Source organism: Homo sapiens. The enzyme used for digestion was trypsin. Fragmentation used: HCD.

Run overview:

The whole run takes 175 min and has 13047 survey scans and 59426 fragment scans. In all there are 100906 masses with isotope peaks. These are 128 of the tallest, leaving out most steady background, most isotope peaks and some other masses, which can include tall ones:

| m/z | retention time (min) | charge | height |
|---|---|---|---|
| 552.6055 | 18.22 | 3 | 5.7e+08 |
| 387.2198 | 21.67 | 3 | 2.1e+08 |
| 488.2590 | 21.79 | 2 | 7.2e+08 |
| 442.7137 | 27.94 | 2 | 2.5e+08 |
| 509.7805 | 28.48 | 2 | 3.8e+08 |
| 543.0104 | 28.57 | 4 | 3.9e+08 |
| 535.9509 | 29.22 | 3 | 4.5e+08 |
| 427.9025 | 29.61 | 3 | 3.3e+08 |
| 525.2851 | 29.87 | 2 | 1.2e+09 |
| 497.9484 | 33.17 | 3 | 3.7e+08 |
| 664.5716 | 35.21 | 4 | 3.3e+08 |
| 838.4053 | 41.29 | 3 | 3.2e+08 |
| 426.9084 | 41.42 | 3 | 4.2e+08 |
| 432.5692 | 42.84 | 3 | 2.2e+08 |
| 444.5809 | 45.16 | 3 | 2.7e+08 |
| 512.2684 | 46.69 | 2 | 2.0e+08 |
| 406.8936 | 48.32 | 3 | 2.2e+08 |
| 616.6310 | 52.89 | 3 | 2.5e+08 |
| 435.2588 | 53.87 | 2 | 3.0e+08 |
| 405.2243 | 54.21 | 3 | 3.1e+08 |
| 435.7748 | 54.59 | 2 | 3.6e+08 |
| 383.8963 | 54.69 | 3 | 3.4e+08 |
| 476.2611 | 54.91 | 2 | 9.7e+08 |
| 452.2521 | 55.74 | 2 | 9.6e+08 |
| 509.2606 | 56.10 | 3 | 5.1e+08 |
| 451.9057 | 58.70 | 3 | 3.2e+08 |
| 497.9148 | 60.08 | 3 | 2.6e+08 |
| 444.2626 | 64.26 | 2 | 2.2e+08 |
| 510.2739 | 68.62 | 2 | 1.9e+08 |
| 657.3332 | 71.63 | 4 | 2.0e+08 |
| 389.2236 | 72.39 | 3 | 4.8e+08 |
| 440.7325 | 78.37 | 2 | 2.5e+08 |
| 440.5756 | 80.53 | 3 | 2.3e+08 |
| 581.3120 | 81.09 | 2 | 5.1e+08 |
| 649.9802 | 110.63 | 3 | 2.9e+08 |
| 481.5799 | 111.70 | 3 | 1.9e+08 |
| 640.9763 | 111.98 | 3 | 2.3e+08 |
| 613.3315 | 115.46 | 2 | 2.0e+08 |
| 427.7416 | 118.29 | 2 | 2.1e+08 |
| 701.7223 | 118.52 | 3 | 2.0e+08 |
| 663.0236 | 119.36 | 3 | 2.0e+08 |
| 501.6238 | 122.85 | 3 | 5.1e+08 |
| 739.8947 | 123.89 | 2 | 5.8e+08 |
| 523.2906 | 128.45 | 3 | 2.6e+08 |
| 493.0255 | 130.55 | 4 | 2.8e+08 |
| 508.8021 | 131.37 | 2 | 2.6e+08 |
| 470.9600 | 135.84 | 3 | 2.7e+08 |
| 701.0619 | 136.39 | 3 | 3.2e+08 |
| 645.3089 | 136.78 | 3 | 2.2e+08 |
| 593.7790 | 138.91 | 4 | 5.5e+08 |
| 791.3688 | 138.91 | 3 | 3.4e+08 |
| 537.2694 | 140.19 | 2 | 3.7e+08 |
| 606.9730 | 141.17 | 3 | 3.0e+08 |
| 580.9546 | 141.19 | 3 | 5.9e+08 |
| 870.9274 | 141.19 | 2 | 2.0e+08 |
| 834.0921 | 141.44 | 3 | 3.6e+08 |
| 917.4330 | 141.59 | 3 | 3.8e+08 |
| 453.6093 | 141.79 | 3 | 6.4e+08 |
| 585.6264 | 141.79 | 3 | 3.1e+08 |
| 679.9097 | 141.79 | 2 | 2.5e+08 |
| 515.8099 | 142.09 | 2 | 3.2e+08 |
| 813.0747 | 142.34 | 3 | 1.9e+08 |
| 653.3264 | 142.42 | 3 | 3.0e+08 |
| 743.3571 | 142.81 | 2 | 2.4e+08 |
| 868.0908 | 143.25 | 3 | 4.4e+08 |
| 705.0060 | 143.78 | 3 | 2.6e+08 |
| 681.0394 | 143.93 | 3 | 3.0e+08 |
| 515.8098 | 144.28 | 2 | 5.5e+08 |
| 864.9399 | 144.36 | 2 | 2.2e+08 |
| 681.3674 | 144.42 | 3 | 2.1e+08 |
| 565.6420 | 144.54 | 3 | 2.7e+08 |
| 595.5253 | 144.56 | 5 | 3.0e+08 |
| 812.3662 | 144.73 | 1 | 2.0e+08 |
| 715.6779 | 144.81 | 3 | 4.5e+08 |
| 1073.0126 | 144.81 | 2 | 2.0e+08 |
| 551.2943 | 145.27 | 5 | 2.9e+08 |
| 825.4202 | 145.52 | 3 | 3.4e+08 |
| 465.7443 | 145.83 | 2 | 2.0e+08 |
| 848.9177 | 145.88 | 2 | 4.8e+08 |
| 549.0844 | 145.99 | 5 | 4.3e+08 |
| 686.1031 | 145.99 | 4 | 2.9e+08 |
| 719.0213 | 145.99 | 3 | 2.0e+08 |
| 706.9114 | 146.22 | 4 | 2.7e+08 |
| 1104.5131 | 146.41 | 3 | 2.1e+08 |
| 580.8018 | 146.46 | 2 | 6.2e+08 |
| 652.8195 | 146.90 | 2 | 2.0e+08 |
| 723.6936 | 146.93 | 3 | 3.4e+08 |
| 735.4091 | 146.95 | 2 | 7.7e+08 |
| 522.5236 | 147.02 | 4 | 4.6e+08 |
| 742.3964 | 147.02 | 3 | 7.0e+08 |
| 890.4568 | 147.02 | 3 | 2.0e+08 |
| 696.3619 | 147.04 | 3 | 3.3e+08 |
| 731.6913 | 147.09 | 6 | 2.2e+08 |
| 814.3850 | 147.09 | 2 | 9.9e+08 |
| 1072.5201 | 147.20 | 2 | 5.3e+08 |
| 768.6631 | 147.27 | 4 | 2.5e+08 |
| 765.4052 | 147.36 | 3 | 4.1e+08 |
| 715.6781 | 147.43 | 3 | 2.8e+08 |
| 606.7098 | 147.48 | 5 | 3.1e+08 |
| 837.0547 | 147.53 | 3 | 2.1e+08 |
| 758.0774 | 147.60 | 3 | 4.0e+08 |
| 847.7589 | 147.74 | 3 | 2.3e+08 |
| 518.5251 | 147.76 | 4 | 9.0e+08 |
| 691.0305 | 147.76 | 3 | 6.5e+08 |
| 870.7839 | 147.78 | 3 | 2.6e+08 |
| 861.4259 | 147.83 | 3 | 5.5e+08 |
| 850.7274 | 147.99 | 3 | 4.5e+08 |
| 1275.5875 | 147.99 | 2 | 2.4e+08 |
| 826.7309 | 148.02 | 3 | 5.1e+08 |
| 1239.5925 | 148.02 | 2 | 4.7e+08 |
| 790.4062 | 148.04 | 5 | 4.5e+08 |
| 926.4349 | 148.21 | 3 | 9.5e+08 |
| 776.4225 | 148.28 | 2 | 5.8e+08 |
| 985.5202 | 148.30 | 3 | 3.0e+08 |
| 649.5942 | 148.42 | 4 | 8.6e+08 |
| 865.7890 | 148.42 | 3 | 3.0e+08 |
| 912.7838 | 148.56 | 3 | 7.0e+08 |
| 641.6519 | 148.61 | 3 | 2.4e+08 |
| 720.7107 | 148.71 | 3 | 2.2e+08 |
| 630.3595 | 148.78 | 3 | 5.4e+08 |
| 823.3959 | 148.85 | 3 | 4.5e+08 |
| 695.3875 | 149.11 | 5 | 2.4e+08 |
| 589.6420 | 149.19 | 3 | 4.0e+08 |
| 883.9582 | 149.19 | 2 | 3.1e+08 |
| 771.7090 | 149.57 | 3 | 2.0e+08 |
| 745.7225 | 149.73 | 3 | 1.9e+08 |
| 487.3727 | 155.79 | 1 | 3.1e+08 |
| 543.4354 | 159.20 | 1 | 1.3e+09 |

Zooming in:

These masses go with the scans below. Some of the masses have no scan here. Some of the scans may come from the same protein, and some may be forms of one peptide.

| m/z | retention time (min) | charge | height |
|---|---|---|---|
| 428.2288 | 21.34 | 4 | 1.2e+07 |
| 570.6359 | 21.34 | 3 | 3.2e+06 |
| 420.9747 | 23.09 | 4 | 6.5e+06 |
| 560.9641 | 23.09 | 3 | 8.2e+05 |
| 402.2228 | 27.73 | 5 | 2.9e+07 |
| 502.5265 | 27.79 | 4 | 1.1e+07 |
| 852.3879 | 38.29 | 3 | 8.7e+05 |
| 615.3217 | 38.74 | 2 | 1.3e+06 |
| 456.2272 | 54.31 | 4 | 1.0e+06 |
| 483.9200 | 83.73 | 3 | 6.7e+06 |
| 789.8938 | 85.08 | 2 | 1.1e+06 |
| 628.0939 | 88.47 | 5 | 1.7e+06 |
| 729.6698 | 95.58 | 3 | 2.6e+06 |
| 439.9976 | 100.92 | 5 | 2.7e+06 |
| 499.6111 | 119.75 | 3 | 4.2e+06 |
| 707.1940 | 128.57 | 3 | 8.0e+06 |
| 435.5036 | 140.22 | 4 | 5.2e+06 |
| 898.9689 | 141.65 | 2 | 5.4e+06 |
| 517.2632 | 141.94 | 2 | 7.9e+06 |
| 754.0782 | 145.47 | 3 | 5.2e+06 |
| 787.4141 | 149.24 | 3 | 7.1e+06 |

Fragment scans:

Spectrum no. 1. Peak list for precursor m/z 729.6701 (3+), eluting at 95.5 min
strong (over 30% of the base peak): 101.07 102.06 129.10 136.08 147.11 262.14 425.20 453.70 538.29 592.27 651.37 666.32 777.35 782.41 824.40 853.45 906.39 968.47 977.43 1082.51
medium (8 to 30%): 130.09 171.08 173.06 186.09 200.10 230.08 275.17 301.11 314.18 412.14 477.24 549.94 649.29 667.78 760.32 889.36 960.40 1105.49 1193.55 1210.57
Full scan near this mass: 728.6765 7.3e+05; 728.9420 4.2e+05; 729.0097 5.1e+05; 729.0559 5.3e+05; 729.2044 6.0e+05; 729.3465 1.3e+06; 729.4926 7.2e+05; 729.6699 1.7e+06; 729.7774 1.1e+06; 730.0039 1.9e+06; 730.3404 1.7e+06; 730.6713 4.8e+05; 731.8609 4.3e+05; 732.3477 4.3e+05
Candidates:
1. KGQYDGQEAQNDAMILYDK | confident, 99%
From: A-kinase anchor protein 10, mitochondrial (AKAP10, O43572)
Peak identities:
  147.11 y1
  262.14 y2
  425.20 y3
  538.29 y4
  651.37 y5
  782.41 y6
  853.45 y7
  968.47 y8
  1082.51 y9
  1210.57 y10
  314.18 b3
  477.24 b4
  592.27 b5
  649.29 b6
  777.35 b7
  906.39 b8
  453.70 b8++
  977.43 b9
  1105.49 b10
  667.78 b12++
  129.10 y1-H2O
  130.09 y1-NH3
  1193.55 y10-NH3
  760.32 b7-NH3
  889.36 b8-NH3
  960.40 b9-NH3
  173.06 internal DG
  186.09 internal GQ
  200.10 internal AQ
  230.08 internal ND
  301.11 internal DGQ
  101.07 immonium Q
  102.06 immonium E
  136.08 immonium Y

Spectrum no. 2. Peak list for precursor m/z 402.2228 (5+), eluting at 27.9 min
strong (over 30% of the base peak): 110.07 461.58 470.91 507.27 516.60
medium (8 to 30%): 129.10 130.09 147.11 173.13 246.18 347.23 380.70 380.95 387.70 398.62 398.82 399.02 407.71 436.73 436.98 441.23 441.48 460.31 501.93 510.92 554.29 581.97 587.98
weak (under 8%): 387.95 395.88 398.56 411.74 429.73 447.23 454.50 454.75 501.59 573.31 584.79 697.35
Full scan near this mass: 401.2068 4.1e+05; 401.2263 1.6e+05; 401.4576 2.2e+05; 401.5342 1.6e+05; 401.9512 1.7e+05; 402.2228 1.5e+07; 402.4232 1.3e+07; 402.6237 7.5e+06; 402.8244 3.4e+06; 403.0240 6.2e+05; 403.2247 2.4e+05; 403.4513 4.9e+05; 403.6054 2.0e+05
Candidates:
1. RAVSREDSQRPGAHLTVK | fairly confident, 90%
From: Heterogeneous nuclear ribonucleoprotein A1 (HNRNPA1, P09651) (or a close relative)
Peak identities:
  147.11 y1
  246.18 y2
  347.23 y3
  460.31 y4
  411.74 y8++
  398.56 y11+++
  407.71 b7++
  395.88 b10+++
  447.23 b12+++
  470.91 b13+++
  516.60 b14+++
  554.29 b15+++
  587.98 b16+++
  129.10 y1-H2O
  130.09 y1-NH3
  584.79 b10-NH3++
  697.35 b13-NH3++
  398.62 prec-H2O^5
  398.82 prec-NH3^5
  110.07 immonium H
  399.02 prec-NH3^5 13C

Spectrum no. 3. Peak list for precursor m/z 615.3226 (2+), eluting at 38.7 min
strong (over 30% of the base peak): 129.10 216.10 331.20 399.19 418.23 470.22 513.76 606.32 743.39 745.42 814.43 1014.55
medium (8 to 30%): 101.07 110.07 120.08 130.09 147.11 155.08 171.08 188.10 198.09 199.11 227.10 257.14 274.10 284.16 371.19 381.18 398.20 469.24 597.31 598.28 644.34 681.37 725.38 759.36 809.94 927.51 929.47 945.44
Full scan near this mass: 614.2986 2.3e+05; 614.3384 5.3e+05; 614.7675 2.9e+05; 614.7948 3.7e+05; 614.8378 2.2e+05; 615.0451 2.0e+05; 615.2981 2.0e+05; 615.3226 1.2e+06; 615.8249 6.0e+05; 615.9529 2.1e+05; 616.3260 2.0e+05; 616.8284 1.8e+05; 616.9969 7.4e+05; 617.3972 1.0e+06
Candidates:
1. QSSLAEPVSPSK | confident, 99%
From: A-kinase anchor protein 10, mitochondrial (AKAP10, O43572)
Peak identities:
  147.11 y1
  331.20 y3
  418.23 y4
  743.39 y7
  814.43 y8
  927.51 y9
  1014.55 y10
  216.10 b2
  129.10 y1-H2O
  130.09 y1-NH3
  725.38 y7-H2O
  198.09 b2-H2O
  398.20 b4-H2O
  399.19 b4-NH3
  469.24 b5-H2O
  470.22 b5-NH3
  598.28 b6-H2O
  101.07 a1
  188.10 a2
  606.32 prec-H2O++
  199.11 internal EP-CO
  227.10 internal EP
  284.16 internal PVS
  371.19 internal VSPS

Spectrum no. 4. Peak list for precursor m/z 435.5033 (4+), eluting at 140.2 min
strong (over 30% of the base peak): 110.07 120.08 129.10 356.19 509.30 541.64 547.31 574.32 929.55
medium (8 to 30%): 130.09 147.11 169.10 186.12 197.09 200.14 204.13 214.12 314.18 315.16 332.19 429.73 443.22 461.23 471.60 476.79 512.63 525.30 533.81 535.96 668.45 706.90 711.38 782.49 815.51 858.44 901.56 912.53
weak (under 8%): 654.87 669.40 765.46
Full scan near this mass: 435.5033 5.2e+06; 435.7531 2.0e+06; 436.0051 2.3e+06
Candidates:
1. VNLARLTLFHIEQGK | confident, 99%
From: Isoaspartyl peptidase/L-asparaginase (ASRGL1, Q7L266)
Peak identities:
  147.11 y1
  204.13 y2
  332.19 y3
  461.23 y4
  574.32 y5
  711.38 y6
  356.19 y6++
  858.44 y7
  429.73 y7++
  706.90 y12++
  471.60 y12+++
  509.30 y13+++
  547.31 y14+++
  214.12 b2
  512.63 b13+++
  129.10 y1-H2O
  130.09 y1-NH3
  314.18 y3-H2O
  315.16 y3-NH3
  443.22 y4-H2O
  197.09 b2-NH3
  186.12 a2
  110.07 immonium H
  120.08 immonium F

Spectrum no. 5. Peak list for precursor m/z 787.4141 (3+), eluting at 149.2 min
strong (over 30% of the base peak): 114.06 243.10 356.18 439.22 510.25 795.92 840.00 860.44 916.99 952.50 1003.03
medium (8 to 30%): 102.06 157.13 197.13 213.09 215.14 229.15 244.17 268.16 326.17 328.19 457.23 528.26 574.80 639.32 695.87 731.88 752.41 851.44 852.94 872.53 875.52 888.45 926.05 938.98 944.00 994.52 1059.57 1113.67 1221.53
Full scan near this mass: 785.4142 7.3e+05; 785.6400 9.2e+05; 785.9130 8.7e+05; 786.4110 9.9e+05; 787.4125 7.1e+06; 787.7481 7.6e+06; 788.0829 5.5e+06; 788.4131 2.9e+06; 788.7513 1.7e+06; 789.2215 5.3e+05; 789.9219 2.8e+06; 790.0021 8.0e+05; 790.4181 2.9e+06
Candidates:
1. (ac)-AELTALESLIEMGFPRGRAEK | confident, 99%
From: UBX domain-containing protein 1 (UBXN1, Q04323)
Peak identities:
  574.80 y10++
  639.32 y11++
  695.87 y12++
  752.41 y13++
  795.92 y14++
  860.44 y15++
  916.99 y16++
  952.50 y17++
  1003.03 y18++
  1059.57 y19++
  114.06 b1
  243.10 b2
  356.18 b3
  457.23 b4
  528.26 b5
  851.44 y15-H2O++
  944.00 y17-NH3++
  994.52 y18-NH3++
  439.22 b4-H2O
  510.25 b5-H2O
  328.19 a3
  197.13 internal LT-H2O
  215.14 internal LT
  102.06 immonium E

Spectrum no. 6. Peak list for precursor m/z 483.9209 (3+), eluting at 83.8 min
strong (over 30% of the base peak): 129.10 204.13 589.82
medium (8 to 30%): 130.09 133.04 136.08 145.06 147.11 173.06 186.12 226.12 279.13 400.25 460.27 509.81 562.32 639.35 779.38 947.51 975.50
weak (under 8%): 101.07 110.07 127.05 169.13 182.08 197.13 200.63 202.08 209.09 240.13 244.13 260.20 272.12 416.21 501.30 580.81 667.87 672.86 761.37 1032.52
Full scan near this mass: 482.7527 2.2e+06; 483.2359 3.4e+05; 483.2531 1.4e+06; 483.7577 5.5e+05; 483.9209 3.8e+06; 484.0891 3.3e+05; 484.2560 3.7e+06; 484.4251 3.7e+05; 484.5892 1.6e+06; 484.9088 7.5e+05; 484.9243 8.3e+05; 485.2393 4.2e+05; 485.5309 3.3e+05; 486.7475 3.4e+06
Candidates:
1. DGVC(cam)VRVYTPVGK | confident, 99%
From: Puromycin-sensitive aminopeptidase (NPEPPS, P55786)
Peak identities:
  147.11 y1
  204.13 y2
  400.25 y4
  200.63 y4++
  501.30 y5
  460.27 y8++
  509.81 y9++
  589.82 y10++
  639.35 y11++
  667.87 y12++
  173.06 b2
  272.12 b3
  129.10 y1-H2O
  130.09 y1-NH3
  186.12 y2-H2O
  580.81 y10-H2O++
  145.06 a2
  244.13 a3
  169.13 internal PV-CO
  197.13 internal PV
  416.21 internal C(cam)VR
  133.04 immonium C(cam)
  136.08 immonium Y

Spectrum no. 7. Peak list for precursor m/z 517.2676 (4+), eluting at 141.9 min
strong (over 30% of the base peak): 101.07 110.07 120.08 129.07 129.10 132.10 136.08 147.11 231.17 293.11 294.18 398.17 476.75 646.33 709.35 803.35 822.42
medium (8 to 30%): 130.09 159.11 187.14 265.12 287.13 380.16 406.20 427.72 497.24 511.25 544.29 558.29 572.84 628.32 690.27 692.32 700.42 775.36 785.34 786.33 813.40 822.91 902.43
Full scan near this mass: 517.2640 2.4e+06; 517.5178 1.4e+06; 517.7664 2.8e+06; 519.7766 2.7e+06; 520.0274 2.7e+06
Candidates:
1. GASVIRMLHDYIGDKDFK isolated at M+1 | fairly confident, 90%
From: Puromycin-sensitive aminopeptidase (NPEPPS, P55786) (or a close relative)
Peak identities:
  147.11 y1
  294.18 y2
  709.35 y6
  646.33 y16+++
  129.07 b2
  129.10 y1-H2O
  130.09 y1-NH3
  692.32 y6-NH3
  101.07 a2
  110.07 immonium H
  120.08 immonium F
  136.08 immonium Y

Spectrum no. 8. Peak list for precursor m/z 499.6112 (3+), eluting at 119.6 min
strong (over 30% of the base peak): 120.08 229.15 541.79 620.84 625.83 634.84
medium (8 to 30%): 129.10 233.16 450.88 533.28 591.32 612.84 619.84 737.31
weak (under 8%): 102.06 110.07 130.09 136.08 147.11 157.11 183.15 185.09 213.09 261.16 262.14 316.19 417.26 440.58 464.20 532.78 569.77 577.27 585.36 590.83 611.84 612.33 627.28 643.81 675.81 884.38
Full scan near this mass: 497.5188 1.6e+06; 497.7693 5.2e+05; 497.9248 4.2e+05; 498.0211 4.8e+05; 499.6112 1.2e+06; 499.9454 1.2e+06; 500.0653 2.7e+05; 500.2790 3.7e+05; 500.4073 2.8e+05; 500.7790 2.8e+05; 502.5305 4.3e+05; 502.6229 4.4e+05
Candidates:
1. RPFERLPADVSPI | leaning, 70%
From: Puromycin-sensitive aminopeptidase (NPEPPS, P55786) (or a close relative), if the peptide is right
Peak identities:
  229.15 y2
  316.19 y3
  541.79 b9++
  591.32 b10++
  634.84 b11++
  532.78 b9-H2O++
  533.28 b9-NH3++
  625.83 b11-H2O++
  185.09 internal SP
  102.06 immonium E
  120.08 immonium F

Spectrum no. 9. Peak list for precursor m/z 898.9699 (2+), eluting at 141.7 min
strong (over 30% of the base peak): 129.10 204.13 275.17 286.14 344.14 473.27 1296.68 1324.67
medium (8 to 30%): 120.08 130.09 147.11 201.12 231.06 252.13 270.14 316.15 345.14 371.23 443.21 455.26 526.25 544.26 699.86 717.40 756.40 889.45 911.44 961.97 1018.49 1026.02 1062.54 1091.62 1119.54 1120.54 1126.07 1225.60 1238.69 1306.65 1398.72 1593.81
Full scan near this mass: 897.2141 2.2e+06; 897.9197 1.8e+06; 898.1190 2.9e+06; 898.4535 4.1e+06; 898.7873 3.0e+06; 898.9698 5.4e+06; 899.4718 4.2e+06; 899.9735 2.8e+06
Candidates:
1. LGDIC(cam)FSLRYVPTAGK | confident, 99%
From: Synaptotagmin-1 (SYT1, P21579) (or a close relative)
Peak identities:
  147.11 y1
  204.13 y2
  275.17 y3
  473.27 y5
  1091.62 y10
  1238.69 y11
  1398.72 y12
  699.86 y12++
  756.40 y13++
  286.14 b3
  1062.54 b9
  1225.60 b10
  1324.67 b11
  1593.81 b14
  129.10 y1-H2O
  130.09 y1-NH3
  455.26 y5-H2O
  1296.68 a11
  201.12 internal SL
  252.13 internal PTA-H2O
  270.14 internal PTA
  120.08 immonium F

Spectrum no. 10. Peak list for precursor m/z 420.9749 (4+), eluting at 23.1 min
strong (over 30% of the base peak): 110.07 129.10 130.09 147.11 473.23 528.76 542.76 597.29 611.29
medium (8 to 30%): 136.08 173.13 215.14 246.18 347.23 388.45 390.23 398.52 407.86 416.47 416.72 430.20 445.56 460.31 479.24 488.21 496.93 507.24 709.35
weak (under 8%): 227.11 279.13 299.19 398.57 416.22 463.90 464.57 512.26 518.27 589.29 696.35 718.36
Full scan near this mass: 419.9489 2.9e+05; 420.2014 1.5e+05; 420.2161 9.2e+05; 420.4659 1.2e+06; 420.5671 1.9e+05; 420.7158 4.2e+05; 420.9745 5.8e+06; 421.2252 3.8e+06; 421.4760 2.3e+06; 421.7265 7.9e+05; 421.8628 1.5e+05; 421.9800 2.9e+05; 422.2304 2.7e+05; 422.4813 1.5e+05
Against scan 2, the neutral mass is about 326.21 Da lighter. Shared peaks include that scan's y1, y2, y3 and y4. Moved by the same mass, divided by the ion's charge: that scan's b14+++ to 407.86 (b11+++ here), b15+++ to 445.56 (b12+++ here), b16+++ to 479.24 (b13+++ here).
Candidates:
1. SREDSQRPGAHLTVK | confident, 99%
From: Heterogeneous nuclear ribonucleoprotein A1 (HNRNPA1, P09651) (or a close relative)
Peak identities:
  147.11 y1
  246.18 y2
  347.23 y3
  460.31 y4
  299.19 y5++
  488.21 b4
  430.20 b7++
  507.24 b9++
  542.76 b10++
  611.29 b11++
  407.86 b11+++
  445.56 b12+++
  718.36 b13++
  479.24 b13+++
  512.26 b14+++
  129.10 y1-H2O
  130.09 y1-NH3
  227.11 b2-NH3
  709.35 b13-H2O++
  416.47 prec-H2O++++
  416.72 prec-NH3++++
  215.14 internal LT
  110.07 immonium H

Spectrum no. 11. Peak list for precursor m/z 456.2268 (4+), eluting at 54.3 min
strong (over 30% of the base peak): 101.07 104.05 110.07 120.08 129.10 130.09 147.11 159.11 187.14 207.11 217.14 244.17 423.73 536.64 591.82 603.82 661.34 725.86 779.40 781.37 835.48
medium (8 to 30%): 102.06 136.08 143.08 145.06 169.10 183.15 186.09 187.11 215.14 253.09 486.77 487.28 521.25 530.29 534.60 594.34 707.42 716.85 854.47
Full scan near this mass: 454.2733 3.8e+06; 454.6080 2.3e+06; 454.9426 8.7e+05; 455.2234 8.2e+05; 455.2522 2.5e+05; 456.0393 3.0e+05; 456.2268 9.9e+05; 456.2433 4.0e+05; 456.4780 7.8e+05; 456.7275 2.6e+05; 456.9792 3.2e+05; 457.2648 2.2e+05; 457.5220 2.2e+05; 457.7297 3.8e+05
Candidates:
1. VSGQEDFSHQLYQRK | confident, 99%
From: Protein angel homolog 1 (ANGEL1, Q9UNK9)
Peak identities:
  147.11 y1
  594.34 y4
  707.42 y5
  835.48 y6
  486.77 y7++
  530.29 y8++
  603.82 y9++
  661.34 y10++
  725.86 y11++
  187.11 b2
  129.10 y1-H2O
  130.09 y1-NH3
  716.85 y11-H2O++
  781.37 y12-NH3++
  169.10 b2-H2O
  159.11 a2
  145.06 internal SG
  186.09 internal GQ
  101.07 immonium Q
  102.06 immonium E
  110.07 immonium H
  120.08 immonium F
  136.08 immonium Y

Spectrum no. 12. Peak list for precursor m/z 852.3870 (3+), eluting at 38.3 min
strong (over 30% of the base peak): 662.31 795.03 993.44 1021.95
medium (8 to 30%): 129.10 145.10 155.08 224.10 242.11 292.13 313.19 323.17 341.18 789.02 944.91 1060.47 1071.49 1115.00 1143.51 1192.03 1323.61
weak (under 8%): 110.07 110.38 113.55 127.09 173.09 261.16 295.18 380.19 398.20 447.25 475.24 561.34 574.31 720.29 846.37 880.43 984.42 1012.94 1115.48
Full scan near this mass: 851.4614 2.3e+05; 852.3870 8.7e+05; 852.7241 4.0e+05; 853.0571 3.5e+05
Candidates:
1. TAPGSVGPPDESHPGSSDSSASQSSVK | fairly confident, 90%
From: A-kinase anchor protein 10, mitochondrial (AKAP10, O43572)
Peak identities:
  880.43 y9
  1323.61 y14
  662.31 y14++
  944.91 y19++
  993.44 y20++
  1021.95 y21++
  1071.49 y22++
  1115.00 y23++
  1143.51 y24++
  1192.03 y25++
  795.03 y25+++
  173.09 b2
  129.10 y1-H2O
  984.42 y20-H2O++
  1012.94 y21-H2O++
  155.08 b2-H2O
  145.10 a2
  846.37 prec-H2O+++
  224.10 internal PGS-H2O
  242.11 internal PGS
  341.18 internal PGSV
  398.20 internal PGSVG
  110.07 immonium H

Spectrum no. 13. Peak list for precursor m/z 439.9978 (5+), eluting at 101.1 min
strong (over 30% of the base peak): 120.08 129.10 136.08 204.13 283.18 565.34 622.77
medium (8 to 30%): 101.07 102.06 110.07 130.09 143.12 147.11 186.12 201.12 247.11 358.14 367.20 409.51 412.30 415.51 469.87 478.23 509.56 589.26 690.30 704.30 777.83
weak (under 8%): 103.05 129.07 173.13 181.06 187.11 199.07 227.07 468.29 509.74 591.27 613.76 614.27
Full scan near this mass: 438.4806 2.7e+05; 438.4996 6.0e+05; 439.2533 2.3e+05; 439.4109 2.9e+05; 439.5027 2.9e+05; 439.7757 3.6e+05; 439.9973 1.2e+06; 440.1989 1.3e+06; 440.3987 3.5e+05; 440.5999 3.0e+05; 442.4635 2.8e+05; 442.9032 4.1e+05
Candidates:
1. EDTEEHHLRDYFEQYGK | tentative, 60%
From: Heterogeneous nuclear ribonucleoprotein A1 (HNRNPA1, P09651) (or a close relative), if the peptide is right
Peak identities:
  147.11 y1
  204.13 y2
  367.20 y3
  129.10 y1-H2O
  130.09 y1-NH3
  186.12 y2-H2O
  187.11 y2-NH3
  478.23 y4-NH3
  227.07 b2-H2O
  622.77 b10-H2O++
  704.30 b11-H2O++
  777.83 b12-H2O++
  102.06 a1
  101.07 immonium Q
  110.07 immonium H
  120.08 immonium F
  136.08 immonium Y

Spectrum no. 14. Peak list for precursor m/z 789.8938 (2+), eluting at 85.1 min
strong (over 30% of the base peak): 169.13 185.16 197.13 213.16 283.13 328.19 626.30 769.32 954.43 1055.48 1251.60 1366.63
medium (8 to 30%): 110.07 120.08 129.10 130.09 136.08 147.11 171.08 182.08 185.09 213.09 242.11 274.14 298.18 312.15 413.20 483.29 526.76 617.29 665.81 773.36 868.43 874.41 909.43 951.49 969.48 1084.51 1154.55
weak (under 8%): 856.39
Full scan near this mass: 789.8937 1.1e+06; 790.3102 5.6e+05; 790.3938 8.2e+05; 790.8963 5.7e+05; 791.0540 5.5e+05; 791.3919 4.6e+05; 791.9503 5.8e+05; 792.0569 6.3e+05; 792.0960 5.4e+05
Candidates:
1. VIDPVTGKPC(cam)AGTTY | confident, 99%
From: Small ribosomal subunit protein uS17m (MRPS17, Q9Y2R5)
Peak identities:
  182.08 y1
  283.13 y2
  769.32 y7
  954.43 y9
  1055.48 y10
  1154.55 y11
  1251.60 y12
  626.30 y12++
  1366.63 y13
  213.16 b2
  328.19 b3
  617.29 y12-H2O++
  185.16 a2
  169.13 internal PV-CO
  185.09 internal DP-CO
  197.13 internal PV
  213.09 internal DP
  298.18 internal PVT
  312.15 internal DPV
  413.20 internal DPVT
  483.29 internal PVTGK
  136.08 immonium Y

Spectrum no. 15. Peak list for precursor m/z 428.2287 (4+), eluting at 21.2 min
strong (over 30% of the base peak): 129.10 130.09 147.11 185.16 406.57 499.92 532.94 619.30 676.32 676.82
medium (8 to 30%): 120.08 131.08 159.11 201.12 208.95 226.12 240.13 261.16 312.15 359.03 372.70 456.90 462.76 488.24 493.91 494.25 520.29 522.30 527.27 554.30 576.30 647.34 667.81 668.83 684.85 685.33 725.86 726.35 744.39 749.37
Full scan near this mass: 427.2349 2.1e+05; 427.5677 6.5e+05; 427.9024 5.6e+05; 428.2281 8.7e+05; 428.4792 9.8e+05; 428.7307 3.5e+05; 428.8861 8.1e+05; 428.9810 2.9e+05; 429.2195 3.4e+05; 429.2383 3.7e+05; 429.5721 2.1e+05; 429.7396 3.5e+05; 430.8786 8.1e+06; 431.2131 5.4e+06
Candidates:
1. LVEAEERRHSLENK | fairly confident, 90%
From: Isoform 4 of Citron Rho-interacting kinase (CIT, O14578-4)
Peak identities:
  147.11 y1
  261.16 y2
  131.08 y2++
  520.29 y8++
  684.85 y11++
  456.90 y11+++
  749.37 y12++
  499.92 y12+++
  532.94 y13+++
  129.10 y1-H2O
  130.09 y1-NH3
  576.30 y9-NH3++
  185.16 a2

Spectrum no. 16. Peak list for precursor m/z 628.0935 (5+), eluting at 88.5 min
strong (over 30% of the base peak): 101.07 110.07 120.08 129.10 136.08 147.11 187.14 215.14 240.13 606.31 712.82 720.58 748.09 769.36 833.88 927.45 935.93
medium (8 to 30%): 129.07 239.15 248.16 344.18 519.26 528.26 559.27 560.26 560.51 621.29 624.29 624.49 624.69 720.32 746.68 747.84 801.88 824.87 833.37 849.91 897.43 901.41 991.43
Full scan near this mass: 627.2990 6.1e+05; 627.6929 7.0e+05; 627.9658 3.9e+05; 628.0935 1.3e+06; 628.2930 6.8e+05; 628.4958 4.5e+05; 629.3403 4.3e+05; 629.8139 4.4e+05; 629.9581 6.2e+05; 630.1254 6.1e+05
Candidates:
1. KQPSHMEAAHFGDLGRSC(cam)LDYQTQETK isolated at M+2 | fairly confident, 90%
From: A-kinase anchor protein 10, mitochondrial (AKAP10, O43572)
Peak identities:
  147.11 y1
  248.16 y2
  606.31 y5
  897.43 y7
  849.91 y14++
  935.93 y16++
  624.29 y16+++
  559.27 b10++
  746.68 b20+++
  129.10 y1-H2O
  239.15 b2-H2O
  240.13 b2-NH3
  120.08 b2-H2O++
  101.07 immonium Q
  110.07 immonium H
  136.08 immonium Y

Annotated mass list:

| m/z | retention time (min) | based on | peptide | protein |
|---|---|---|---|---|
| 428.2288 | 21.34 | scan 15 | LVEAEERRHSLENK | CIT |
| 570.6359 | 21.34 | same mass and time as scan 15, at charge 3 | LVEAEERRHSLENK | CIT |
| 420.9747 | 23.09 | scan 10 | SREDSQRPGAHLTVK | HNRNPA1 (or a close relative) |
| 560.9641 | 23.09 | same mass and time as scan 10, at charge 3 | SREDSQRPGAHLTVK | HNRNPA1 (or a close relative) |
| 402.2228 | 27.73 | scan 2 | RAVSREDSQRPGAHLTVK | HNRNPA1 (or a close relative) |
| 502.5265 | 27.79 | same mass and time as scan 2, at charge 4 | RAVSREDSQRPGAHLTVK | HNRNPA1 (or a close relative) |
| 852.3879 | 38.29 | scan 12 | TAPGSVGPPDESHPGSSDSSASQSSVK | AKAP10 |
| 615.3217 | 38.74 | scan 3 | QSSLAEPVSPSK | AKAP10 |
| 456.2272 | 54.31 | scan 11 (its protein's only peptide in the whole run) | VSGQEDFSHQLYQRK | ANGEL1 (rests on one peptide) |
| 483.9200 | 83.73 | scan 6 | DGVC(cam)VRVYTPVGK | NPEPPS |
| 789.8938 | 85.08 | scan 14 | VIDPVTGKPC(cam)AGTTY | MRPS17 |
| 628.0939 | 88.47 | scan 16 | KQPSHMEAAHFGDLGRSC(cam)LDYQTQETK isolated at M+2 | AKAP10 |
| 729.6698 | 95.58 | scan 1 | KGQYDGQEAQNDAMILYDK | AKAP10 |
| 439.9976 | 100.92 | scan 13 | EDTEEHHLRDYFEQYGK (uncertain) | HNRNPA1 (or a close relative), if the peptide is right |
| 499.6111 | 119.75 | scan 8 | RPFERLPADVSPI (uncertain) | NPEPPS (or a close relative), if the peptide is right |
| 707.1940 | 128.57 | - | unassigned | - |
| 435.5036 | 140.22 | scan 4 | VNLARLTLFHIEQGK | ASRGL1 |
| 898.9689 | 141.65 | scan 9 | LGDIC(cam)FSLRYVPTAGK | SYT1 (or a close relative) |
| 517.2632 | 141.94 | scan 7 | GASVIRMLHDYIGDKDFK isolated at M+1 | NPEPPS (or a close relative) |
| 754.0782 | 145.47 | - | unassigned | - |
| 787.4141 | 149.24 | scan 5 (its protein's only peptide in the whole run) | (ac)-AELTALESLIEMGFPRGRAEK | UBXN1 (rests on one peptide) |

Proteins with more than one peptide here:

- Scans 1, 3, 12 and 16: 4 peptides of A-kinase anchor protein 10, mitochondrial (AKAP10, O43572). These scans cover residues 93-119, 179-190, 423-441 and 525-551 of its 662 residues.
- Scans 2 and 10: 2 peptides of Heterogeneous nuclear ribonucleoprotein A1 (HNRNPA1, P09651). These scans cover residues 88-105 of its 372 residues. Each could also come from a close relative. Scan 13 may belong here too.
- Scans 6 and 7: 2 peptides of Puromycin-sensitive aminopeptidase (NPEPPS, P55786). These scans cover residues 262-274 and 441-458 of its 919 residues. 1 of the peptides could also come from a close relative. Scan 8 may belong here too.